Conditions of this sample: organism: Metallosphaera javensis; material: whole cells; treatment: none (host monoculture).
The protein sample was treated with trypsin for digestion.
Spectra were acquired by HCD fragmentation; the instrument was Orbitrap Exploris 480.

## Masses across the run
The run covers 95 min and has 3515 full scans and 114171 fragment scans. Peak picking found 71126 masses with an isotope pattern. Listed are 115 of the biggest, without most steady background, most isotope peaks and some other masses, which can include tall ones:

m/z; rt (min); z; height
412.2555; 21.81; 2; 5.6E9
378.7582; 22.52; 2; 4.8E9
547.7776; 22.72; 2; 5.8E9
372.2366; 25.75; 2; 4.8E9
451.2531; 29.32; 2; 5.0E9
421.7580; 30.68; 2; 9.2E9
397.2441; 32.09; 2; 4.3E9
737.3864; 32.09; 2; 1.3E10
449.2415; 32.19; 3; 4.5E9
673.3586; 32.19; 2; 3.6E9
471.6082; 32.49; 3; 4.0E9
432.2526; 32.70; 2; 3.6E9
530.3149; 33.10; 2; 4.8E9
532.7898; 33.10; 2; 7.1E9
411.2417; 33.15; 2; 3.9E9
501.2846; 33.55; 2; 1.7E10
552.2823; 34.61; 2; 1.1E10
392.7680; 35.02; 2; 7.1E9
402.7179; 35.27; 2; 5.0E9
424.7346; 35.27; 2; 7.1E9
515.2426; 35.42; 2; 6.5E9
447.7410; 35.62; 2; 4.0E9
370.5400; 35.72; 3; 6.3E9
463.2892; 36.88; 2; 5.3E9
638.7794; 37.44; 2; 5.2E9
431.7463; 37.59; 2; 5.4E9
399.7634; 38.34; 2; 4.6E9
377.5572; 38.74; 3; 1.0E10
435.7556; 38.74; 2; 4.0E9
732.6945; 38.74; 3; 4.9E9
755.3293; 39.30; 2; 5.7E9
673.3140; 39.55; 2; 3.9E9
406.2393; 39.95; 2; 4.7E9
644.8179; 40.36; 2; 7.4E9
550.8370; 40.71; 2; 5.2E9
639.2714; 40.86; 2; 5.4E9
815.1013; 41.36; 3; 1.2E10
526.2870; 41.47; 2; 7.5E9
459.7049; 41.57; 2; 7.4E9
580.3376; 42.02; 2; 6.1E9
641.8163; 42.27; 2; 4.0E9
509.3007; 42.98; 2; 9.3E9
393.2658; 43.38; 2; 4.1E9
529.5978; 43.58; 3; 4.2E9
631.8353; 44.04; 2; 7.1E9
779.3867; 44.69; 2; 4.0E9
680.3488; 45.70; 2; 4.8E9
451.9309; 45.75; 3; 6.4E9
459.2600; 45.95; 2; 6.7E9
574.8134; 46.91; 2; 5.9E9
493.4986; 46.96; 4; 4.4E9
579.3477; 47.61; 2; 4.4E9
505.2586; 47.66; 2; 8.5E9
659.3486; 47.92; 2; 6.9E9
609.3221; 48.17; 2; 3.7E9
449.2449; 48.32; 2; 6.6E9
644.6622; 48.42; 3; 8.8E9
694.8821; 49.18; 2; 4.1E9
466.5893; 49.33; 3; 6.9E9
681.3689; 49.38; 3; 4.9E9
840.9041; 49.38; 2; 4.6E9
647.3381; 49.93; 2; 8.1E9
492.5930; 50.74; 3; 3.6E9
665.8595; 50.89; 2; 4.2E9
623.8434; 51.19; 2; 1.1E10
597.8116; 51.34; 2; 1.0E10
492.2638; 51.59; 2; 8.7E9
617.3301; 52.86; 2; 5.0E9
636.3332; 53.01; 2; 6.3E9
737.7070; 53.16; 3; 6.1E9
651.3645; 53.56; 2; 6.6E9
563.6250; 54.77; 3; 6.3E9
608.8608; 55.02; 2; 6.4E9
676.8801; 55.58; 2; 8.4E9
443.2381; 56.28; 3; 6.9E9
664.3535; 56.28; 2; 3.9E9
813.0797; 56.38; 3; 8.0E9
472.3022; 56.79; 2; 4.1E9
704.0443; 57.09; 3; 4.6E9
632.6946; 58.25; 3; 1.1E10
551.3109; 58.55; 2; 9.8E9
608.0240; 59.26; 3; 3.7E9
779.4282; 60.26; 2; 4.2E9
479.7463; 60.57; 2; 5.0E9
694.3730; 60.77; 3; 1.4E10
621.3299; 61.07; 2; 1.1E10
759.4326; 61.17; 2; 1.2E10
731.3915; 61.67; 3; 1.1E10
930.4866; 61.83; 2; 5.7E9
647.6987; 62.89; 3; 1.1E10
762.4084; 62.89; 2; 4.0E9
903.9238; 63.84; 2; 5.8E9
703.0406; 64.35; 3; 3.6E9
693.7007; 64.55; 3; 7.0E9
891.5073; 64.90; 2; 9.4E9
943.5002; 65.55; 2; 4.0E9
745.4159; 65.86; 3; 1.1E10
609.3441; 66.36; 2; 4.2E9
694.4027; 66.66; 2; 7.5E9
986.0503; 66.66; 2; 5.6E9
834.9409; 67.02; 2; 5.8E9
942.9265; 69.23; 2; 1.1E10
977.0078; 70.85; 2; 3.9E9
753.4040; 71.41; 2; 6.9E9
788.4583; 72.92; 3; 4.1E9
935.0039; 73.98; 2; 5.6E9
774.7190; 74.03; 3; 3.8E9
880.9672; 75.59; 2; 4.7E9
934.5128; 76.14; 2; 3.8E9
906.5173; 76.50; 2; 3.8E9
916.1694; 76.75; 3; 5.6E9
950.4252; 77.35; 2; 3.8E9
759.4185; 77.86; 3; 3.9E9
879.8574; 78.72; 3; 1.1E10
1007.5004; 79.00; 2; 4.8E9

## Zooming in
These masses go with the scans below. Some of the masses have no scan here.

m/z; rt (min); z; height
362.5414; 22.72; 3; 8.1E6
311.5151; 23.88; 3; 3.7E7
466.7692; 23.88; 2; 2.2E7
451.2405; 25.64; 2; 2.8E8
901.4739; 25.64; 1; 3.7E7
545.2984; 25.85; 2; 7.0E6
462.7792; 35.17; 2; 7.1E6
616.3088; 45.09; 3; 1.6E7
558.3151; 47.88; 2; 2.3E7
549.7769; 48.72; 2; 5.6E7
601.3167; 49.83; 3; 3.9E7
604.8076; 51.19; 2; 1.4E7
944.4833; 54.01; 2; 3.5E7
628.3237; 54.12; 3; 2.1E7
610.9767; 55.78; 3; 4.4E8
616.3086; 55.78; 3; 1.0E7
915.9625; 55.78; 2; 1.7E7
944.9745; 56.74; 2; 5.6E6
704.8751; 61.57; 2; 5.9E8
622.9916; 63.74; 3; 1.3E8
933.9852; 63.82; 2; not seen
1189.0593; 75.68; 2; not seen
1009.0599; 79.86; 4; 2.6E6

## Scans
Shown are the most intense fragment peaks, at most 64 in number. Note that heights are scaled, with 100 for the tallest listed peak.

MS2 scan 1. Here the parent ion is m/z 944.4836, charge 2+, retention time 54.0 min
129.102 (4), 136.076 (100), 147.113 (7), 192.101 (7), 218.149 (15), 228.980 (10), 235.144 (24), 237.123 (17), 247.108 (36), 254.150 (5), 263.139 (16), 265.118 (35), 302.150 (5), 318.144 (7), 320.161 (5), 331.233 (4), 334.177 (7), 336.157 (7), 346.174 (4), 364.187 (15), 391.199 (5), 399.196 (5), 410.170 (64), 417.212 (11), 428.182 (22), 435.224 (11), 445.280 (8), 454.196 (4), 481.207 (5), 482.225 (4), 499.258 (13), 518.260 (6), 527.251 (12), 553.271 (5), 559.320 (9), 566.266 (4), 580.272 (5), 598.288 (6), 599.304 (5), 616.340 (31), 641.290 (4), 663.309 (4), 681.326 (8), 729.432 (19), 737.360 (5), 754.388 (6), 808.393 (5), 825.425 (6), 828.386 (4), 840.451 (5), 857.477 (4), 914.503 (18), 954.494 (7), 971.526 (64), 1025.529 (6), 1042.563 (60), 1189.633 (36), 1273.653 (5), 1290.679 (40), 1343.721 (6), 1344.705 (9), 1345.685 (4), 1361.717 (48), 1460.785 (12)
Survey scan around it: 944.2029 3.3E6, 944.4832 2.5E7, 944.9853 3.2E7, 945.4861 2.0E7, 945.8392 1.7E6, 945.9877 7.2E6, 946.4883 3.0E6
Assignment: YTYVATFAGGQLGNNIAK, probability 0.99
Peak labels:
129.102 y1-H2O
136.076 imm(Y)
147.113 y1
218.149 y2
235.144 int. YV-CO
237.123 a2
247.108 b2-H2O
263.139 int. YV
265.118 b2
302.150 int. ATF-H2O
320.161 int. ATF
331.233 y3
334.177 int. YVA
346.174 int. TYV-H2O
364.187 int. TYV
391.199 int. ATFA
399.196 int. LGNN
410.170 b3-H2O
428.182 b3
435.224 int. TYVA
445.280 y4
499.258 a4
527.251 b4
559.320 y5
580.272 b5-H2O
598.288 b5
616.340 y6
681.326 b6-H2O
828.386 b7-H2O
840.451 y8-NH3
857.477 y8
914.503 y9
954.494 y10-NH3
971.526 y10
1025.529 y11-NH3
1042.563 y11
1189.633 y12
1273.653 y13-NH3
1290.679 y13
1361.717 y14
1460.785 y15

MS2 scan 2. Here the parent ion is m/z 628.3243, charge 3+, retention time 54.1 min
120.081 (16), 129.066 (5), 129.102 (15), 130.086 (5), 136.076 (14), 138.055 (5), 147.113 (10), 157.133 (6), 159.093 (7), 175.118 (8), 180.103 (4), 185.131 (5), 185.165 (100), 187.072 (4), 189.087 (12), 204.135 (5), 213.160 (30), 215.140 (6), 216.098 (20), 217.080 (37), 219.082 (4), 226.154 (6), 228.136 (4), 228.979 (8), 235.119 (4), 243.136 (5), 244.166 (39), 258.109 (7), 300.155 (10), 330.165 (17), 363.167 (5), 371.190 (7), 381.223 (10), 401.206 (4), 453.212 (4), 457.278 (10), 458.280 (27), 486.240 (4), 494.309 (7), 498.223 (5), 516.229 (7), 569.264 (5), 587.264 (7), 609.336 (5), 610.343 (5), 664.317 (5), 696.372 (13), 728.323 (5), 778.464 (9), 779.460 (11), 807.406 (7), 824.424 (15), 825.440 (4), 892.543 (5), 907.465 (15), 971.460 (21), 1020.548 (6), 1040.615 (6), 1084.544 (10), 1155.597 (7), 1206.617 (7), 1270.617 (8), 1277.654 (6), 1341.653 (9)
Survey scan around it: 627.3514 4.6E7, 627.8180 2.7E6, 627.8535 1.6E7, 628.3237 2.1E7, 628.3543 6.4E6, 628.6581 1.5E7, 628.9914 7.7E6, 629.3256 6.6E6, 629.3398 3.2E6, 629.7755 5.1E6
Assignment: LVSEIADALM[Oxidation]QSDLHPK, probability 0.99
Peak labels:
129.102 y1-H2O
130.086 y1-NH3
147.113 y1
185.165 a2
187.072 int. AD
189.087 int. SE-CO
213.160 b2
215.140 int. EI-CO
216.098 int. QS
217.080 int. SE
226.154 y2-H2O
235.119 int. HP
243.136 int. EI
244.166 y2
258.109 int. ADA
300.155 int. IAD
330.165 int. SEI
371.190 int. IADA
381.223 y3
401.206 int. SEIA
453.212 int. SDLH
486.240 y8++
494.309 y4
609.336 y5
696.372 y6
807.406 y7-NH3
824.424 y7
907.465 y8-CH4SO
971.460 y8
1020.548 y9-CH4SO
1084.544 y9
1155.597 y10
1206.617 y11-CH4SO
1270.617 y11
1277.654 y12-CH4SO
1341.653 y12

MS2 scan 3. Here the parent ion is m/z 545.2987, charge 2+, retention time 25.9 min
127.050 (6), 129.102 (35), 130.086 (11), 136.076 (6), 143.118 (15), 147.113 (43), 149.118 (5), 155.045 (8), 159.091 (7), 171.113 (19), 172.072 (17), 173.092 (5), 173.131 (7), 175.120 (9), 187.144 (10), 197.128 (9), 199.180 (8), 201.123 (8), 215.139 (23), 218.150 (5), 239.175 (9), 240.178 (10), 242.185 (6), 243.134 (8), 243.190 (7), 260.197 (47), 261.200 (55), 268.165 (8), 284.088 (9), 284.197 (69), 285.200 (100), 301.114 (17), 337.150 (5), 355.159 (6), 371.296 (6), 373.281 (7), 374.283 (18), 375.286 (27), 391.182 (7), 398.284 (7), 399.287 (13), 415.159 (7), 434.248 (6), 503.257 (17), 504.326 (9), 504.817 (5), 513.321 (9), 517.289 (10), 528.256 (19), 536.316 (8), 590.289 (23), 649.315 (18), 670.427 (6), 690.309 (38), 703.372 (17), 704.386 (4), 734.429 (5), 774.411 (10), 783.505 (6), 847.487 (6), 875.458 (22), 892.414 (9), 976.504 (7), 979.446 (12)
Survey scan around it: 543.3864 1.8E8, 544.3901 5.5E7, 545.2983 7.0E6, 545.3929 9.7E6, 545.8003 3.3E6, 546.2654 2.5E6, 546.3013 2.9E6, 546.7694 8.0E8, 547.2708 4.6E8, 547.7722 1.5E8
Assignment: ITTALSPSGSR, probability 0.99
Peak labels:
175.120 y1
187.144 a2
197.128 b2-H2O
215.139 b2
503.257 y5
590.289 y6
703.372 y7
774.411 y8
875.458 y9
976.504 y10

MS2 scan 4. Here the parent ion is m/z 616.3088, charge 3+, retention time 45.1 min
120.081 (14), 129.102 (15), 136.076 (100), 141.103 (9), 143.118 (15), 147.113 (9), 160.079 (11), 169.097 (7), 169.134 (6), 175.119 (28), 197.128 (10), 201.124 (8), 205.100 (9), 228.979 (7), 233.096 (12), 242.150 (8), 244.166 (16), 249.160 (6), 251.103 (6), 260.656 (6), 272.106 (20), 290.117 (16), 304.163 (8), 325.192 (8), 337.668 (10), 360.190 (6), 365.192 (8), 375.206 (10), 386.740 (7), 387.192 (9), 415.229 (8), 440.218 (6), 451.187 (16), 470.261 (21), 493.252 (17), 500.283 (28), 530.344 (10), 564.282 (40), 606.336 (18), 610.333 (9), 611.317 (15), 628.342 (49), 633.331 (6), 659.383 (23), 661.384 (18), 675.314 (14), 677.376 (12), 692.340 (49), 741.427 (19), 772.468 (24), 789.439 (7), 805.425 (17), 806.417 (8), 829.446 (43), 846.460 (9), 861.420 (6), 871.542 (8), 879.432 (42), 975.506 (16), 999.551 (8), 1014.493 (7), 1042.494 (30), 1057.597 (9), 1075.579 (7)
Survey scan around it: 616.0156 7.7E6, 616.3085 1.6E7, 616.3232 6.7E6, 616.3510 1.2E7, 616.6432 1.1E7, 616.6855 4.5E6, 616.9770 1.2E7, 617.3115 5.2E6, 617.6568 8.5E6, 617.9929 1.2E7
Assignment: GLGHQIASDYLQIM[Oxidation]ER, probability 0.99
Peak labels:
136.076 imm(Y)
143.118 a2
175.119 y1
242.150 int. QI
304.163 y2
337.668 y5-H2O++
365.192 b4
440.218 b9++
493.252 b5
500.283 y4-CH4SO
564.282 y4
606.336 b6
628.342 y5-CH4SO
675.314 y5-NH3
677.376 b7
692.340 y5
741.427 y6-CH4SO
805.425 y6
861.420 b9-H2O
879.432 b9
1042.494 b10

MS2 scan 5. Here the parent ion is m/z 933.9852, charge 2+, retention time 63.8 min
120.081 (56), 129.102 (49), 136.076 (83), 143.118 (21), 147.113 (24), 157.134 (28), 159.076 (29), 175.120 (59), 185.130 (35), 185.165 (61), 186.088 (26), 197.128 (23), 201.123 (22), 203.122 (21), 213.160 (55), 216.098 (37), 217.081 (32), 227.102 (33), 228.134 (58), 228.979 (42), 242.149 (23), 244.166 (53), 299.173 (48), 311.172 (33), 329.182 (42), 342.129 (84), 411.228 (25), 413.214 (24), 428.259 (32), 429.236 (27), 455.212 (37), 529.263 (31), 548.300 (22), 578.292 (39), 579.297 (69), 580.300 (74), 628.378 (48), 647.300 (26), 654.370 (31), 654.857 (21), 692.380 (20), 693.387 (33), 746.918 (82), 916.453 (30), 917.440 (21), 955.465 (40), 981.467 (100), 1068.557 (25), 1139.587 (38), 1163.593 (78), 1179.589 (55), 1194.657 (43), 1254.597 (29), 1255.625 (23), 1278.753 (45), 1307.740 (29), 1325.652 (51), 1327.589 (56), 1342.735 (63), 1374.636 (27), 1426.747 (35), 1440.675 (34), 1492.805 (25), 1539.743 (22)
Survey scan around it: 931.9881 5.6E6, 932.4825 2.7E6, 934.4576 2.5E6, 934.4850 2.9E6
Against scan 2, the neutral mass is about 16.00 Da lighter. Shared peaks include that scan's b2, y1 and y2. Shifted by that mass: scan 2's y8 to 955.465, y9 to 1068.557, y10 to 1139.587, y11 to 1254.597, y12 to 1325.652.
Assignment: LVSEIADALMQSDLHPK, probability 0.99
Peak labels:
129.102 y1-H2O
147.113 y1
185.165 a2
213.160 b2
244.166 y2
411.228 b4-H2O
429.236 b4
955.465 y8
1068.557 y9
1139.587 y10
1254.597 y11
1325.652 y12

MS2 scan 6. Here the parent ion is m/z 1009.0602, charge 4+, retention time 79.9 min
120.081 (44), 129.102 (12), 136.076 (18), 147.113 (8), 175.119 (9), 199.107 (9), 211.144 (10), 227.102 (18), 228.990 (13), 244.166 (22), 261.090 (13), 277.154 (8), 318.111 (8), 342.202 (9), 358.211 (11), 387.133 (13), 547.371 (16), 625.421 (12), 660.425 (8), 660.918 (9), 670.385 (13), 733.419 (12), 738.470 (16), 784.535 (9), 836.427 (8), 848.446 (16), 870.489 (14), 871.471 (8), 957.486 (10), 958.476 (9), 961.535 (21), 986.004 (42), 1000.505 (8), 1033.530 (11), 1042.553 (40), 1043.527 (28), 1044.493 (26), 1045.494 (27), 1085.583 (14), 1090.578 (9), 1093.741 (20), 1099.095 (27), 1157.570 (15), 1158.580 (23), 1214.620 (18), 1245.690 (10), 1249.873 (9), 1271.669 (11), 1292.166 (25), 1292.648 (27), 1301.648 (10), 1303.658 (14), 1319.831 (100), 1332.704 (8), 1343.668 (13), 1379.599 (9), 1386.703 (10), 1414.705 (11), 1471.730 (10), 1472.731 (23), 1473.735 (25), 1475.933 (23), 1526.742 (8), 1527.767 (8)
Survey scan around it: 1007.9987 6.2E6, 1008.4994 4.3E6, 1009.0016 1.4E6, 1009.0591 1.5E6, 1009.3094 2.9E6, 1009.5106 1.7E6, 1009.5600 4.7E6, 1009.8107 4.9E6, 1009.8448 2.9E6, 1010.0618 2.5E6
Assignment: RLTE[Methyl]GVSLSQEEAKELADLIMEGSIPEPLVAGILVALK, probability 0.20; else R[Methyl]LTEGVSLSQEEAKELADLIMEGSIPEPLVAGILVALK, probability 0.15
The site of the modification is ambiguous.
Peak labels under the best match:
129.102 y1-H2O
147.113 y1
199.107 int. PE-CO
211.144 int. IP
227.102 int. PE
261.090 int. ME
277.154 b5-H2O++
318.111 int. MEG
342.202 int. DLI
547.371 y11++
660.425 y13++
670.385 b6
784.535 y8
836.427 b15++
870.489 b8
986.004 b18++
1033.530 b19-H2O++
1042.553 b19++
1085.583 b10
1090.578 b20-NH3++
1093.741 y11
1099.095 b20++
1214.620 b11
1292.166 b24-H2O++
1292.648 b24-NH3++
1319.831 y13
1343.668 b12
1414.705 b13

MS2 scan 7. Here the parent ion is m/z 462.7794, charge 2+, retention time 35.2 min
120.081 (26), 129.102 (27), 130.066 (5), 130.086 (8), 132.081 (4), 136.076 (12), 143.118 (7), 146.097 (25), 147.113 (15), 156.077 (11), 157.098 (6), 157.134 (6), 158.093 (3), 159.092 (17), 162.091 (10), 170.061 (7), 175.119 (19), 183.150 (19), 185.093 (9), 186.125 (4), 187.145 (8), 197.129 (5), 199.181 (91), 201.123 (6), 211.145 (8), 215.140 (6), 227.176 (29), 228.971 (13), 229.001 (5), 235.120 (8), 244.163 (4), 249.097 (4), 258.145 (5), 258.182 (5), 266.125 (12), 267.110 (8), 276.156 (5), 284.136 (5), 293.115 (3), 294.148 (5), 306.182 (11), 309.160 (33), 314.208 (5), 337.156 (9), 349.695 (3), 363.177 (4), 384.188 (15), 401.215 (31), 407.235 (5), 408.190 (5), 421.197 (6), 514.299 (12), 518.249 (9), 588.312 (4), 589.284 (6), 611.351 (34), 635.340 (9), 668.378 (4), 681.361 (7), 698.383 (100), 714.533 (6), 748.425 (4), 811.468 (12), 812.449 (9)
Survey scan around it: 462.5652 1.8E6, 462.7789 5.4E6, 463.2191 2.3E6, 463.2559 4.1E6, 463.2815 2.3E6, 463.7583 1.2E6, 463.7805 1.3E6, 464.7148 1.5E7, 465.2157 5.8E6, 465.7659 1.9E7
Assignment: IISPLPER, probability 0.99
Peak labels:
157.098 int. SP-CO
158.093 y1-NH3
175.119 y1
183.150 int. PL-CO
185.093 int. SP
199.181 a2
201.123 int. IS
211.145 int. PL
227.176 b2
306.182 y5++
314.208 b3
349.695 y6++
384.188 y3-NH3
401.215 y3
514.299 y4
611.351 y5
681.361 y6-NH3
698.383 y6
811.468 y7

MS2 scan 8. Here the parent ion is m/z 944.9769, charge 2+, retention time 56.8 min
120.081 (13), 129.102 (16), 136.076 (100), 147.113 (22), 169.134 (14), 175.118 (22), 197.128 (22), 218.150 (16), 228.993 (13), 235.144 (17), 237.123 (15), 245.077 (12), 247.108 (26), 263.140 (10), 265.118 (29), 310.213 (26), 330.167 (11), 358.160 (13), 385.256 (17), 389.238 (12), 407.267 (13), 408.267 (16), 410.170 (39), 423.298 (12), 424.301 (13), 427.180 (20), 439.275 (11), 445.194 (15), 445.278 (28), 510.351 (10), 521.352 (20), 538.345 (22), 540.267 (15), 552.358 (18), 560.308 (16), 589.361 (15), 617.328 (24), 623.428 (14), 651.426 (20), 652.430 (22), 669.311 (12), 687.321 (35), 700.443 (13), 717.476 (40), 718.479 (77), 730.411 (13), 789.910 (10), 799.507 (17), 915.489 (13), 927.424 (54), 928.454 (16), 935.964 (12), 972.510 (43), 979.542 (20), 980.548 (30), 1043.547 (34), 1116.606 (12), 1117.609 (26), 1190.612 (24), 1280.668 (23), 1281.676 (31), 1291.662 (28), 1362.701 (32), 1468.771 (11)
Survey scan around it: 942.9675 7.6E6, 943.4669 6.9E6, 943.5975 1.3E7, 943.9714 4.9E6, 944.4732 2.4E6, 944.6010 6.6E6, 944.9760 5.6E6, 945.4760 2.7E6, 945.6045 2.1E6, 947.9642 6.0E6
Against scan 1, the neutral mass is about 0.99 Da heavier. The peaks in common include that scan's b2, y1, y2 and y4. Moved by the same mass: scan 1's y5 to 560.308, y6 to 617.328, y9 to 915.489, y10 to 972.510, y11 to 1043.547.
Assignment: YTYVATFAGGQLGN[Deamidated]NIAK, probability 0.95
Peak labels:
120.081 imm(F)
129.102 y1-H2O
136.076 imm(Y)
147.113 y1
218.150 y2
237.123 a2
247.108 b2-H2O
265.118 b2
410.170 b3-H2O
445.278 y4
560.308 y5
617.328 y6
730.411 y7
915.489 y9
935.964 p-H2O++
972.510 y10
1043.547 y11
1190.612 y12
1291.662 y13
1362.701 y14

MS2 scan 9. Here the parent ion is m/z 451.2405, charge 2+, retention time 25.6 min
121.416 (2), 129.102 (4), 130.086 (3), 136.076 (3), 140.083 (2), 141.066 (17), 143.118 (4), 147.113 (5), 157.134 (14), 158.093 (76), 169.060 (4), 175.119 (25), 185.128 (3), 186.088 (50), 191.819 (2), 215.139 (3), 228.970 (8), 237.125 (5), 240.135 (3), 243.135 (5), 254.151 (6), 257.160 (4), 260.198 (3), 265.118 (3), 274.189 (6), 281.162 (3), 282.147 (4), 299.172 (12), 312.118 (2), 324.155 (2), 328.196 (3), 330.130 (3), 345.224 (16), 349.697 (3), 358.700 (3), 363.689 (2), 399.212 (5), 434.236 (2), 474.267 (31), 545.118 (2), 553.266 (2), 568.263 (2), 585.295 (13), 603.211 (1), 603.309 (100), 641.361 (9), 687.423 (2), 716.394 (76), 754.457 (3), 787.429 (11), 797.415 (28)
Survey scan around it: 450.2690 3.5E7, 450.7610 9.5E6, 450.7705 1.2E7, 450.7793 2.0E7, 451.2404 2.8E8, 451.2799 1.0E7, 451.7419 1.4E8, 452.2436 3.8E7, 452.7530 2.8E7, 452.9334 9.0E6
Assignment: NAIEEAVR, probability 0.99
Peak labels:
157.134 int. AI-CO
158.093 a2
169.060 b2-NH3
175.119 y1
185.128 int. AI
186.088 b2
215.139 int. IE-CO
243.135 int. IE
257.160 y2-NH3
274.189 y2
281.162 b3-H2O
282.147 b3-NH3
299.172 b3
312.118 int. EEA-H2O
328.196 y3-NH3
330.130 int. EEA
345.224 y3
349.697 y6-H2O++
358.700 y6++
474.267 y4
585.295 y5-H2O
603.309 y5
716.394 y6
787.429 y7

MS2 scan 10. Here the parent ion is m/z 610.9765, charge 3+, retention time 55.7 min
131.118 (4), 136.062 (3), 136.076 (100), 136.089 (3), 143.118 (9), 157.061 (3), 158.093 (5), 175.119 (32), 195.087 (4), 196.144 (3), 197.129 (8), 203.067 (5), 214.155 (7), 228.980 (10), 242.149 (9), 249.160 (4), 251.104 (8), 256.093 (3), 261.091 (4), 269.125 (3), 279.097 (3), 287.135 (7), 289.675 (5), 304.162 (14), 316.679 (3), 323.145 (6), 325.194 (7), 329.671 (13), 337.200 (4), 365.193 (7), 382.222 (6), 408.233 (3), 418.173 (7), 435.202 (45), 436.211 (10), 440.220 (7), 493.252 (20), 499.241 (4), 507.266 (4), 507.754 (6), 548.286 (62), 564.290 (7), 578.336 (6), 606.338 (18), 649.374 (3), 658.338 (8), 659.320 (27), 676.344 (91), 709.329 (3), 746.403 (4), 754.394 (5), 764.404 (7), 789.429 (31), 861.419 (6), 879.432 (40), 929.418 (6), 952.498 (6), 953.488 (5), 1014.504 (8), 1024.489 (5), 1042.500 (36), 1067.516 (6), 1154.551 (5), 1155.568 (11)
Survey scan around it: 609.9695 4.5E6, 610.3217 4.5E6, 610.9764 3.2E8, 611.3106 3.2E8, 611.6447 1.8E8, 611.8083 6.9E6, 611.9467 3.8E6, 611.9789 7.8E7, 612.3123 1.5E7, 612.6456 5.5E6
Relative to scan 4, this peptide measures about 16.00 Da lighter. Shared peaks include that scan's b4, b5, b6, b9, b9++, b10, y1 and y2. Moved by the same mass: scan 4's y4 to 548.286, y5 to 676.344, y6 to 789.429.
Assignment: GLGHQIASDYLQIMER, probability 0.99
Peak labels:
136.076 imm(Y)
143.118 a2
158.093 y1-NH3
175.119 y1
195.087 int. GH
203.067 int. SD
214.155 int. QI-CO
242.149 int. QI
251.104 int. DY-CO
261.091 int. ME
279.097 int. DY
287.135 y2-NH3
304.162 y2
323.145 int. GHQ
329.671 y5-H2O++
337.200 a4
365.193 b4
418.173 y3-NH3
435.202 y3
440.220 b9++
493.252 b5
548.286 y4
606.338 b6
658.338 y5-H2O
659.320 y5-NH3
676.344 y5
764.404 b8
789.429 y6
861.419 b9-H2O
879.432 b9
952.498 y7
1014.504 a10
1024.489 b10-H2O
1042.500 b10
1067.516 y8
1154.551 y9

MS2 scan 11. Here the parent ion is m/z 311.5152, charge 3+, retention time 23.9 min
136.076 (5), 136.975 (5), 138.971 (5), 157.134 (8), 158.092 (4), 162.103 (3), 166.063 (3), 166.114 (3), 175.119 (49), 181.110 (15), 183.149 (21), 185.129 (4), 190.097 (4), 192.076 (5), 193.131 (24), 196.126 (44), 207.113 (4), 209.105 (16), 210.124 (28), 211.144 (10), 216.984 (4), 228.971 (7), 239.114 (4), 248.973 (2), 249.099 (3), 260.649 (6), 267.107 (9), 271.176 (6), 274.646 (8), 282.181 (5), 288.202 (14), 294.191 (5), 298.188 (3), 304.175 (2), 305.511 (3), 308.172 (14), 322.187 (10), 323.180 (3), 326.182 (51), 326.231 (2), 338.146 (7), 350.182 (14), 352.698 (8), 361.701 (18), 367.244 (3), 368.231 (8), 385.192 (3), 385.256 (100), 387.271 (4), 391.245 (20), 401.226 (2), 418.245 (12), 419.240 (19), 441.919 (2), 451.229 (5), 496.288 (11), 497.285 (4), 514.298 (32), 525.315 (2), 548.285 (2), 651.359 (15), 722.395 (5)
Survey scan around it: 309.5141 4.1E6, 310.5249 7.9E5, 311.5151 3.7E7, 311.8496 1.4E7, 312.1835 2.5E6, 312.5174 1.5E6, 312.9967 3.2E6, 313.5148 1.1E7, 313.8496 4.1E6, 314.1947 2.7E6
Assignment: PLAHEPIR, probability 0.99
Peak labels:
157.134 int. LA-CO
158.092 y1-NH3
175.119 y1
181.110 int. AH-CO
183.149 a2
185.129 int. LA
193.131 y3++
209.105 int. AH
210.124 b4++
211.144 b2
239.114 int. HE-CO
249.099 int. HE-H2O
267.107 int. HE
271.176 y2-NH3
274.646 b5++
282.181 b3
288.202 y2
305.511 p-H2O+++
322.187 int. LAH
326.182 y5++
338.146 int. AHE
352.698 y6-H2O++
361.701 y6++
367.244 y3-H2O
368.231 y3-NH3
385.256 y3
391.245 a4
401.226 b4-H2O
418.245 y7++
419.240 b4
451.229 int. LAHE
496.288 y4-H2O
514.298 y4
548.285 b5
651.359 y5
722.395 y6

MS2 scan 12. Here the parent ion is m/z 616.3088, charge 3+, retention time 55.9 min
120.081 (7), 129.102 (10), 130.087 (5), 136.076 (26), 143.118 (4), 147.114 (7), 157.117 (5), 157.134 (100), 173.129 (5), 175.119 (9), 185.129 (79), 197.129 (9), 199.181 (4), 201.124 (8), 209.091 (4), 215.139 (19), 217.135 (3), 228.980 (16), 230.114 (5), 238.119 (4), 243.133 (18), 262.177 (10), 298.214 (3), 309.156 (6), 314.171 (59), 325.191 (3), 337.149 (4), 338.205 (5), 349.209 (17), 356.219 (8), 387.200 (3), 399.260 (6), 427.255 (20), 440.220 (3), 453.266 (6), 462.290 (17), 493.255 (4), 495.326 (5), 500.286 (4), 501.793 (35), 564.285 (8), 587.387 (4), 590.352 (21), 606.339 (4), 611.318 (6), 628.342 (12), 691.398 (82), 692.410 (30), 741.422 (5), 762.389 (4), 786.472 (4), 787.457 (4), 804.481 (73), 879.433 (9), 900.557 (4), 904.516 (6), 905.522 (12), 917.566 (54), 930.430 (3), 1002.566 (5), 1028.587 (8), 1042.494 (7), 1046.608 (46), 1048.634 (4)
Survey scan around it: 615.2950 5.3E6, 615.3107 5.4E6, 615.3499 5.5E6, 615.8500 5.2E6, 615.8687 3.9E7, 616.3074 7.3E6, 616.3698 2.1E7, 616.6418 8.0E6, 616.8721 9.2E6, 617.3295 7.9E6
The same precursor as scan 4, but 11 min later. Recurring here: scan 4's b5, b6, b9, b9++, b10, y1 and y4.
Assignment: GLGHQIASDYLQIM[Oxidation]ER, probability 0.90
Peak labels:
136.076 imm(Y)
143.118 a2
175.119 y1
387.200 y3-CH4SO
440.220 b9++
493.255 b5
500.286 y4-CH4SO
564.285 y4
606.339 b6
628.342 y5-CH4SO
741.422 y6-CH4SO
879.433 b9
1042.494 b10

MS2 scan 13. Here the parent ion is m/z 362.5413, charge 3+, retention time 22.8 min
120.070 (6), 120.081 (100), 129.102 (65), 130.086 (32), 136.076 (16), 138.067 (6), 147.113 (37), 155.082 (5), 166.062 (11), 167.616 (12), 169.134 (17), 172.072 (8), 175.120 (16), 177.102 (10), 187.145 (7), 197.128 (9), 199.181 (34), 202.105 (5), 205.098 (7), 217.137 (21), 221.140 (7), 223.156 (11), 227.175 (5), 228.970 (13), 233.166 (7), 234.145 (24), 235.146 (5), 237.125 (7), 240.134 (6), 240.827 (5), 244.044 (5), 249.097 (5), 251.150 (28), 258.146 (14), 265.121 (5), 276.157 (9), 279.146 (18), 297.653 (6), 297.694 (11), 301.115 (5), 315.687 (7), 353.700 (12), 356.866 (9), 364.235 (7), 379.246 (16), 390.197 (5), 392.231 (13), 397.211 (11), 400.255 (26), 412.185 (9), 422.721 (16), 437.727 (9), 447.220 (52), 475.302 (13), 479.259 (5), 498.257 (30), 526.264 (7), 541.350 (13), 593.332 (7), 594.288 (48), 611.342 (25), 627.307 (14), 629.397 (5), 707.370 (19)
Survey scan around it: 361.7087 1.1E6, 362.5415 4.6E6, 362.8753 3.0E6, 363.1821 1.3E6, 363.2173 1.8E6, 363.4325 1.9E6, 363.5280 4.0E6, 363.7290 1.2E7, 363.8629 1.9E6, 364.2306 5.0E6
Assignment: KIHLFGNEK, probability 0.99
Peak labels:
120.081 imm(F)
129.102 y1-H2O
130.086 y1-NH3
147.113 y1
258.146 y2-H2O
276.157 y2
297.653 y5++
301.115 int. GNE
356.866 p-NH3+++
364.235 int. IHL
379.246 b3
390.197 y3
422.721 y7++
447.220 y4
475.302 b4-NH3
479.259 y8++
594.288 y5
707.370 y6

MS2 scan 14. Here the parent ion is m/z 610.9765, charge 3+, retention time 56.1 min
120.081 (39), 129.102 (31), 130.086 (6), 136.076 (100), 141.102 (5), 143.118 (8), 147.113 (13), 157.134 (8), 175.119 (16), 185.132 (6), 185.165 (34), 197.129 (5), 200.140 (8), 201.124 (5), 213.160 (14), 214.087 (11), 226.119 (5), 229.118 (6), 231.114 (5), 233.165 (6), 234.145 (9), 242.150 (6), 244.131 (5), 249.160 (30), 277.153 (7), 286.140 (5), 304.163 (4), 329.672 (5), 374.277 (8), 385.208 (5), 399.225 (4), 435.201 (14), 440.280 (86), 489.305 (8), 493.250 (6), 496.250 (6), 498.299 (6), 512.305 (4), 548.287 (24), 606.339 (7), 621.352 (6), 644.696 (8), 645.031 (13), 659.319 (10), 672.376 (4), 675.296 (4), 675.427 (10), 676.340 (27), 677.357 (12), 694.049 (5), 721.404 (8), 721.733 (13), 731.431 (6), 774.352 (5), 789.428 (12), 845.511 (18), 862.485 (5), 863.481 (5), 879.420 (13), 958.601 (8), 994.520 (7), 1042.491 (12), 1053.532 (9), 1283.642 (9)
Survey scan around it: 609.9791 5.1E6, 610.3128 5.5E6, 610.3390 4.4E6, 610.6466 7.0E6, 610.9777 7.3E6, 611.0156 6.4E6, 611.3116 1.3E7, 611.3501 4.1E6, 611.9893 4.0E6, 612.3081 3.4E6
The same precursor as scan 10 and at about the same time. Shared peaks include that scan's b9, b10, y1, y2, y3, y4, y5 and y6.
Assignment: GLGHQIASDYLQIMER, probability 0.99
Peak labels:
136.076 imm(Y)
143.118 a2
175.119 y1
200.140 a3
304.163 y2
329.672 y5-H2O++
435.201 y3
493.250 b5
548.287 y4
606.339 b6
659.319 y5-NH3
676.340 y5
789.428 y6
879.420 b9
1042.491 b10
1283.642 b12

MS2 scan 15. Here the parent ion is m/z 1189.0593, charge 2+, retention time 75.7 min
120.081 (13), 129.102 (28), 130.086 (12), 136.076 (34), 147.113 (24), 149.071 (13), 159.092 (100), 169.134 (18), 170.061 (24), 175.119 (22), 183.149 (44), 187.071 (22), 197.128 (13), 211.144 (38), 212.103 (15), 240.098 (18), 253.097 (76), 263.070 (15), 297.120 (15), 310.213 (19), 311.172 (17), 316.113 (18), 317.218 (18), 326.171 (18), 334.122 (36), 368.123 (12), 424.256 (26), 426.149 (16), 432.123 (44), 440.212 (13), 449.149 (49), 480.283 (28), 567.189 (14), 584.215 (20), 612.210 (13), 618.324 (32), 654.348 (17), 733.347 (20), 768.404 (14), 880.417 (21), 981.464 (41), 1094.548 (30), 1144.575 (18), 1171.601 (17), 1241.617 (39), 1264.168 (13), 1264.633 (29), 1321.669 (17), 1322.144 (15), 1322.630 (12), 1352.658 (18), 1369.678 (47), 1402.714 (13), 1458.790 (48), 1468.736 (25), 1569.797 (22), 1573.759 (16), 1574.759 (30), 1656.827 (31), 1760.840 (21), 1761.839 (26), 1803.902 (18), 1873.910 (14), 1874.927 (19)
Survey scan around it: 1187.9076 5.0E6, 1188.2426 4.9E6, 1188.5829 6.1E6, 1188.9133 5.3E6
Assignment: EQGEEFSTVQFLTFDLENSR via the M+1 peak, probability 0.99
Peak labels:
120.081 imm(F)
175.119 y1
240.098 b2-H2O
297.120 b3-H2O
316.113 int. GEE
618.324 y5
733.347 y6
880.417 y7
981.464 y8
1094.548 y9
1241.617 y10
1352.658 y11-NH3
1369.678 y11
1468.736 y12
1569.797 y13
1656.827 y14
1803.902 y15

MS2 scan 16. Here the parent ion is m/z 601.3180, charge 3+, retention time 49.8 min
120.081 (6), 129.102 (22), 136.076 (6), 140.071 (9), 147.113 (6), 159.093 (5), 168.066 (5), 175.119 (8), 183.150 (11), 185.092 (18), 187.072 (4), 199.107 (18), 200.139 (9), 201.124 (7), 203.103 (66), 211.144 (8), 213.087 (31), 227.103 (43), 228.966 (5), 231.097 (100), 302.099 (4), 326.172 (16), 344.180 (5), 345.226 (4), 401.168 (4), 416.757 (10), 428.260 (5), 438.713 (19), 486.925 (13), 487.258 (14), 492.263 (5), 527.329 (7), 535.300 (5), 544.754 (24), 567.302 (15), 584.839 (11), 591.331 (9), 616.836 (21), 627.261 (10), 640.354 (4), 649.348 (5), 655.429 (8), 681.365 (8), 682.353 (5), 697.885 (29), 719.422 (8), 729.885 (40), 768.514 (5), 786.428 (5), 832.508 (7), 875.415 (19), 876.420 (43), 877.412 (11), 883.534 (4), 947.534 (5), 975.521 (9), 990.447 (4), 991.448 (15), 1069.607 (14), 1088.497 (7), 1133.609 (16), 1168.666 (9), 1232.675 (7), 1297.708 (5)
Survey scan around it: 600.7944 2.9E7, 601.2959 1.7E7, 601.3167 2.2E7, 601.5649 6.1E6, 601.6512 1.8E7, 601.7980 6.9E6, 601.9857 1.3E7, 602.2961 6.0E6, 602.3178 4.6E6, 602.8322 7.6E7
Assignment: TELPEVGEDIKVM[Oxidation]GLR, probability 0.99
Peak labels:
175.119 y1
183.150 int. LP-CO
187.072 int. GE
199.107 int. PE-CO
203.103 a2
211.144 int. LP
213.087 b2-H2O
227.103 int. PE
231.097 b2
302.099 int. GED
326.172 b3-H2O
344.180 b3
345.226 y3
401.168 int. VGED
416.757 y7++
428.260 y4-CH4SO
486.925 y13+++
487.258 y13+++ isotope
492.263 y4
527.329 y5-CH4SO
535.300 y10-CH4SO++
567.302 y10++
584.839 y11-CH4SO++
591.331 y5
616.836 y11++
627.261 int. PEVGED
655.429 y6-CH4SO
681.365 y12++
697.885 y13-CH4SO++
719.422 y6
729.885 y13++
768.514 y7-CH4SO
786.428 y14++
832.508 y7
883.534 y8-CH4SO
947.534 y8
1069.607 y10-CH4SO
1133.609 y10
1168.666 y11-CH4SO
1232.675 y11
1297.708 y12-CH4SO

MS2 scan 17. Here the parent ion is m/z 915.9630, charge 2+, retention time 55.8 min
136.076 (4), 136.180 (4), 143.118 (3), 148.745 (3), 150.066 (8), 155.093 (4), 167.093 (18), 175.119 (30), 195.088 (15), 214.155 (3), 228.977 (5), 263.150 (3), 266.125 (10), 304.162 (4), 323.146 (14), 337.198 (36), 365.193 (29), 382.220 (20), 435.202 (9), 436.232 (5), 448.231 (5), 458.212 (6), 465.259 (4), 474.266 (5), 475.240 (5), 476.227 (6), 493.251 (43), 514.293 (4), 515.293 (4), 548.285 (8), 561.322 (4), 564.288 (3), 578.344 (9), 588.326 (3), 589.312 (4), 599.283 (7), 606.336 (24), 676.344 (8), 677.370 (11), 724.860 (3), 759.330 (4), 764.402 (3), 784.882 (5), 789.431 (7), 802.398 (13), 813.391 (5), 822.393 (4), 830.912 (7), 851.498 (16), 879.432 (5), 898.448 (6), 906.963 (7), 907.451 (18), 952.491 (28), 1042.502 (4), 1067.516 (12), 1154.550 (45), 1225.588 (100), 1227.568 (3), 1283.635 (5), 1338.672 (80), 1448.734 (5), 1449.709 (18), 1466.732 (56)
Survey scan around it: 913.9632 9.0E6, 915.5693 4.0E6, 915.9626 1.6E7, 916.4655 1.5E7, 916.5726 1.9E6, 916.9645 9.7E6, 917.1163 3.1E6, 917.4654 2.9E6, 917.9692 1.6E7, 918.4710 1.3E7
Same neutral mass as scan 10, at another charge and at about the same time. Recurring here: scan 10's y2, y3, y4, y5, y6, y7, y8 and y9.
Assignment: GLGHQIASDYLQIMER, probability 0.99
Peak labels:
136.076 imm(Y)
143.118 a2
167.093 int. GH-CO
175.119 y1
195.088 int. GH
266.125 int. HQ
304.162 y2
323.146 int. GHQ
337.198 a4
365.193 b4
435.202 y3
436.232 int. LGHQ
465.259 a5
475.240 b5-H2O
476.227 b5-NH3
493.251 b5
548.285 y4
578.344 a6
588.326 b6-H2O
589.312 b6-NH3
606.336 b6
676.344 y5
677.370 b7
724.860 y12-H2O++
764.402 b8
789.431 y6
802.398 y13++
822.393 y14-NH3++
830.912 y14++
879.432 b9
906.963 p-H2O++
907.451 p-NH3++
952.491 y7
1042.502 b10
1067.516 y8
1154.550 y9
1225.588 y10
1283.635 b12
1338.672 y11
1449.709 y12-NH3
1466.732 y12

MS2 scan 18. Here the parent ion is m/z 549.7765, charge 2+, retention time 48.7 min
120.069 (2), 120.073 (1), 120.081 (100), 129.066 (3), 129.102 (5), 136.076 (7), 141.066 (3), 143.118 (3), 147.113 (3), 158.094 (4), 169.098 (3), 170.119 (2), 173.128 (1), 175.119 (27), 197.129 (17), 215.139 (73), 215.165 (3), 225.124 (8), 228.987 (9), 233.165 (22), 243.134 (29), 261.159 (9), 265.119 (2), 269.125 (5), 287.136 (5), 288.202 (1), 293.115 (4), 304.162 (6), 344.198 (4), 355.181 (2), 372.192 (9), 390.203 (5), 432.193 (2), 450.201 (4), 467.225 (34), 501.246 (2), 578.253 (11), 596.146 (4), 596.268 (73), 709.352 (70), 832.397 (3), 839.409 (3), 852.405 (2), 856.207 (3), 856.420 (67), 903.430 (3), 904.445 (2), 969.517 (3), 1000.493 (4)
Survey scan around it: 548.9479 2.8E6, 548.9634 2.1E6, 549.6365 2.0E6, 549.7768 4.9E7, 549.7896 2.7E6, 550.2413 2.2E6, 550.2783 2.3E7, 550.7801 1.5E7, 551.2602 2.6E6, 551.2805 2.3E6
Assignment: ELFLEYER, probability 0.99
Peak labels:
120.081 imm(F)
136.076 imm(Y)
158.094 y1-NH3
175.119 y1
215.139 a2
225.124 b2-H2O
233.165 int. LF-CO
243.134 b2
261.159 int. LF
265.119 int. EY-CO
287.136 y2-NH3
293.115 int. EY
304.162 y2
355.181 y5++
372.192 b3-H2O
390.203 b3
450.201 y3-NH3
467.225 y3
578.253 y4-H2O
596.268 y4
709.352 y5
856.420 y6

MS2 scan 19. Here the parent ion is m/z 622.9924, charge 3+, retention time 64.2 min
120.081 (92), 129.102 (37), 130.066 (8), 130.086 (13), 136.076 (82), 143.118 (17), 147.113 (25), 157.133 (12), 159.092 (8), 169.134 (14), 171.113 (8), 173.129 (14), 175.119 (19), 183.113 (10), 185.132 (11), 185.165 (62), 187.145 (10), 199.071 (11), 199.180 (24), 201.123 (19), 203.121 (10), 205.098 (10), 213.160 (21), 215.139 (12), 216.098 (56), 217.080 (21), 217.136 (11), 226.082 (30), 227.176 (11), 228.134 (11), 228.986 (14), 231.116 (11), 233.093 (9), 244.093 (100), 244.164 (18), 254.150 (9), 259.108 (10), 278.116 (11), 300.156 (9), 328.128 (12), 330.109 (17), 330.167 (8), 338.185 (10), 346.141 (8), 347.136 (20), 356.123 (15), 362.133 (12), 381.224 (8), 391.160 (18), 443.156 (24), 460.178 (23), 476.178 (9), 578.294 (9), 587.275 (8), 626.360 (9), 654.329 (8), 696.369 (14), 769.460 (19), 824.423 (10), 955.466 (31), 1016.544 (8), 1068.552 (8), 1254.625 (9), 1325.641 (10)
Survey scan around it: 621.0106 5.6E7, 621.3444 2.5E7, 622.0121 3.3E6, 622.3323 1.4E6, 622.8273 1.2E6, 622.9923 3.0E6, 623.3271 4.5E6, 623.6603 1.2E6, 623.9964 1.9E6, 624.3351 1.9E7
The same neutral mass as scan 5, in a different charge state and at about the same time. Shared peaks include scan 5's b2, y1, y2, y8, y9 and y12.
Assignment: LVSEIADALMQSDLHPK, probability 0.99
Peak labels:
129.102 y1-H2O
130.086 y1-NH3
147.113 y1
185.165 a2
213.160 b2
244.164 y2
381.224 y3
654.329 y12-H2O++
696.369 y6
824.423 y7
955.466 y8
1068.552 y9
1254.625 y11
1325.641 y12

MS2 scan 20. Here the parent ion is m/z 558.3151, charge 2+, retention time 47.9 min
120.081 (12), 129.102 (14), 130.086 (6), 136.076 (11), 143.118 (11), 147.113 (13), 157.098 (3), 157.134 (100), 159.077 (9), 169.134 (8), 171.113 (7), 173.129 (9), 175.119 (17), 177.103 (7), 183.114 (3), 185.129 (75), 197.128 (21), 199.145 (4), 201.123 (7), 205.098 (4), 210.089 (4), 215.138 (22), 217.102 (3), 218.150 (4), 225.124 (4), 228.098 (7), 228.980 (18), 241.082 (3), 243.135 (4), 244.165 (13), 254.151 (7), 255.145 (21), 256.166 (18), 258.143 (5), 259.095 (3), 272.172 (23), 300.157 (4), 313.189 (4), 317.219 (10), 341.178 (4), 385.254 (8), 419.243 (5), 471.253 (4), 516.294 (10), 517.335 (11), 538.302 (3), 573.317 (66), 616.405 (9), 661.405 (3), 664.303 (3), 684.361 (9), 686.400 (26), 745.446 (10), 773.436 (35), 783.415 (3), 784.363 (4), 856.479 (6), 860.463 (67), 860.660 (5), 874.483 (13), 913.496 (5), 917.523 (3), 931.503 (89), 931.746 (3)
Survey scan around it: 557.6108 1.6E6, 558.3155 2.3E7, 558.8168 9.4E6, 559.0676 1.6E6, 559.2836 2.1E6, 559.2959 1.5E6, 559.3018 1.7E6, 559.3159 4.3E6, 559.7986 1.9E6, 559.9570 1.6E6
Assignment: ALASSLGMIPR, probability 0.99
Peak labels:
143.118 int. LG-CO
157.134 a2
159.077 int. AS
171.113 int. LG
173.129 int. SL-CO
175.119 y1
183.114 int. SL-H2O
185.129 b2
201.123 int. SL
255.145 y2-NH3
256.166 b3
258.143 int. SLG
272.172 y2
385.254 y3
516.294 y4
573.317 y5
686.400 y6
773.436 y7
860.463 y8
913.496 y9-H2O
931.503 y9

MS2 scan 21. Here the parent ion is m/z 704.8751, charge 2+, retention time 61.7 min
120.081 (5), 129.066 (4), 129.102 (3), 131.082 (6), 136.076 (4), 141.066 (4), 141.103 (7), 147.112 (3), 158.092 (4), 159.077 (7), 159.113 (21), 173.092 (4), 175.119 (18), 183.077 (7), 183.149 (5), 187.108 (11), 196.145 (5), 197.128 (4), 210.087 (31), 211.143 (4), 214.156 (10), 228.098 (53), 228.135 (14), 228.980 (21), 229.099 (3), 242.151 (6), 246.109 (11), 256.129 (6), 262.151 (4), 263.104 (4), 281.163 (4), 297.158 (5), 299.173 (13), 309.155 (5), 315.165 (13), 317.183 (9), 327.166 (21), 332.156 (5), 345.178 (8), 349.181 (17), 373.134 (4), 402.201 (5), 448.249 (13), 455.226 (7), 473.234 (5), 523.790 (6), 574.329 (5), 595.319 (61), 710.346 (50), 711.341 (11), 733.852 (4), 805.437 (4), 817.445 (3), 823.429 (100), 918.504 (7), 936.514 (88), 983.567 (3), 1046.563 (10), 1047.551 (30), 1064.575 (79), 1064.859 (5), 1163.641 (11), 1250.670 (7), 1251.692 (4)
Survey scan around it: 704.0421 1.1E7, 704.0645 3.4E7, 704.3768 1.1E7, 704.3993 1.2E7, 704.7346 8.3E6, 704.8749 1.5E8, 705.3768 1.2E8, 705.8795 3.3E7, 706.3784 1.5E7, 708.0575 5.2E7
Assignment: ASSVQILDFVSSR, probability 0.99
Peak labels:
120.081 imm(F)
131.082 a2
141.066 b2-H2O
158.092 y1-NH3
159.077 b2
159.113 int. SV-CO
175.119 y1
187.108 int. SV
214.156 int. QI-CO
228.098 b3-H2O
228.135 int. VQ
242.151 int. QI
246.109 b3
262.151 y2
263.104 int. DF
297.158 int. SVQ-H2O
315.165 int. SVQ
317.183 a4
327.166 b4-H2O
332.156 y3-NH3
345.178 b4
349.181 y3
402.201 int. SSVQ
448.249 y4
455.226 b5-H2O
473.234 b5
523.790 y9-H2O++
595.319 y5
710.346 y6
823.429 y7
918.504 y8-H2O
936.514 y8
1046.563 y9-H2O
1047.551 y9-NH3
1064.575 y9
1163.641 y10
1250.670 y11

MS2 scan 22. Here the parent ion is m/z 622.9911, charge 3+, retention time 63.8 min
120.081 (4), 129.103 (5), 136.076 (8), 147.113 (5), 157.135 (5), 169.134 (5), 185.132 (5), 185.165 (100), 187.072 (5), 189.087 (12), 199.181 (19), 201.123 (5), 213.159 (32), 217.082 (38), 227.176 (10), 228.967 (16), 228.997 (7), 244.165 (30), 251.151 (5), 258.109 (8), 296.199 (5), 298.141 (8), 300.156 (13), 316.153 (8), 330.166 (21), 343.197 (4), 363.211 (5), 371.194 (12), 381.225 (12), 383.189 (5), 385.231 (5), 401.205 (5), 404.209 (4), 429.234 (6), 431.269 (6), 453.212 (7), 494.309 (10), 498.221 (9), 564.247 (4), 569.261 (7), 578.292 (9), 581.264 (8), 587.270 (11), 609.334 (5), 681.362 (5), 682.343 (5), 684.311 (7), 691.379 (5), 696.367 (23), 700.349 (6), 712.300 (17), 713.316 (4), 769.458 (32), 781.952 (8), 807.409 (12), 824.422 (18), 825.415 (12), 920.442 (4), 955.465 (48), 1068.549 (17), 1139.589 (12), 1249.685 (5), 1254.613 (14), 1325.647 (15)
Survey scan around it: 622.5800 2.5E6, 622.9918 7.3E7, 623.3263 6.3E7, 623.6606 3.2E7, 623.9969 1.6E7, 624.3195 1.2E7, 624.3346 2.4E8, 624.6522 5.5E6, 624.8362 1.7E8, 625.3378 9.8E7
Same precursor as scan 19 and at about the same time. The peaks in common include that scan's y2, y3, y6, y7, y8, y9, y11 and y12.
Assignment: LVSEIADALMQSDLHPK, probability 0.99
Peak labels:
129.103 y1-H2O
147.113 y1
185.165 a2
187.072 int. AD
189.087 int. SE-CO
213.159 b2
217.082 int. SE
244.165 y2
251.151 int. LH
258.109 int. ADA
300.156 int. IAD
330.166 int. SEI
363.211 y3-H2O
371.194 int. IADA
381.225 y3
401.205 int. SEIA
429.234 b4
453.212 int. SDLH
494.309 y4
609.334 y5
696.367 y6
824.422 y7
955.465 y8
1068.549 y9
1139.589 y10
1254.613 y11
1325.647 y12

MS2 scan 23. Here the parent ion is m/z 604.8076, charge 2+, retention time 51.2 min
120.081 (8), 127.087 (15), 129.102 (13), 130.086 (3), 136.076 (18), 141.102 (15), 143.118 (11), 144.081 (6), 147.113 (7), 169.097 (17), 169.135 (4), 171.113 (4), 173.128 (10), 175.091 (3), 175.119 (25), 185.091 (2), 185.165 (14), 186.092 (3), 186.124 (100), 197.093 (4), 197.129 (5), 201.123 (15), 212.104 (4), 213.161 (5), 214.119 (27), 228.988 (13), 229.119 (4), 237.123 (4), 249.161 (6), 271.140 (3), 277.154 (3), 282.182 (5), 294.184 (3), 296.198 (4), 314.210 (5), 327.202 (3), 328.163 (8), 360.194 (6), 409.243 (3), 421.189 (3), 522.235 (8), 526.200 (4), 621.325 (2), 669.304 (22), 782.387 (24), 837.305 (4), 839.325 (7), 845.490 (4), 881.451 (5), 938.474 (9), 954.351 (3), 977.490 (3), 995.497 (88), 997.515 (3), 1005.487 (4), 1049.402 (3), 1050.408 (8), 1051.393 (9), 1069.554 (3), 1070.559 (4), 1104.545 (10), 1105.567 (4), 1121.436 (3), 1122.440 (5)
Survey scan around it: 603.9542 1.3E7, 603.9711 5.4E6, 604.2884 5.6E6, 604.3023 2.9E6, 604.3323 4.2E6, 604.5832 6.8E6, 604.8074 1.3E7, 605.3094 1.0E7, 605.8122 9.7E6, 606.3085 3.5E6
Assignment: NVGGVIFTMDR, probability 0.99
Peak labels:
120.081 imm(F)
175.119 y1
185.165 int. VI-CO
186.124 a2
197.093 b2-NH3
213.161 int. VI
214.119 b2
271.140 b3
327.202 int. GGVI
328.163 b4
421.189 y3
522.235 y4
669.304 y5
782.387 y6
881.451 y7
938.474 y8
977.490 y9-H2O
995.497 y9

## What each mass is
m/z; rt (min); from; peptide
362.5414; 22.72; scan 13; KIHLFGNEK
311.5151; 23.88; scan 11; PLAHEPIR
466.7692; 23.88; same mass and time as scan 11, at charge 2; PLAHEPIR
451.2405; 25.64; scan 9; NAIEEAVR
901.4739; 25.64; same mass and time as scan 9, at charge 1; NAIEEAVR
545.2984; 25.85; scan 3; ITTALSPSGSR
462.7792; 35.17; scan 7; IISPLPER
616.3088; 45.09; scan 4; GLGHQIASDYLQIM[Oxidation]ER
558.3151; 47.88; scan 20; ALASSLGMIPR
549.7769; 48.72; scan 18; ELFLEYER
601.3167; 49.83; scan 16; TELPEVGEDIKVM[Oxidation]GLR
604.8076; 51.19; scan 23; NVGGVIFTMDR
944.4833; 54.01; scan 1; YTYVATFAGGQLGNNIAK
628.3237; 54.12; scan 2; LVSEIADALM[Oxidation]QSDLHPK
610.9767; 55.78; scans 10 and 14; GLGHQIASDYLQIMER
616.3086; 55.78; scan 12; GLGHQIASDYLQIM[Oxidation]ER
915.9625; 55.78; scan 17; GLGHQIASDYLQIMER
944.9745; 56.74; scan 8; YTYVATFAGGQLGN[Deamidated]NIAK
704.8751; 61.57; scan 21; ASSVQILDFVSSR
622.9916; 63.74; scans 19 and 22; LVSEIADALMQSDLHPK
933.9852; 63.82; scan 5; LVSEIADALMQSDLHPK
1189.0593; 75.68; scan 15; EQGEEFSTVQFLTFDLENSR via the M+1 peak
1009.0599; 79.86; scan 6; RLTE[Methyl]GVSLSQEEAKELADLIMEGSIPEPLVAGILVALK (only a guess)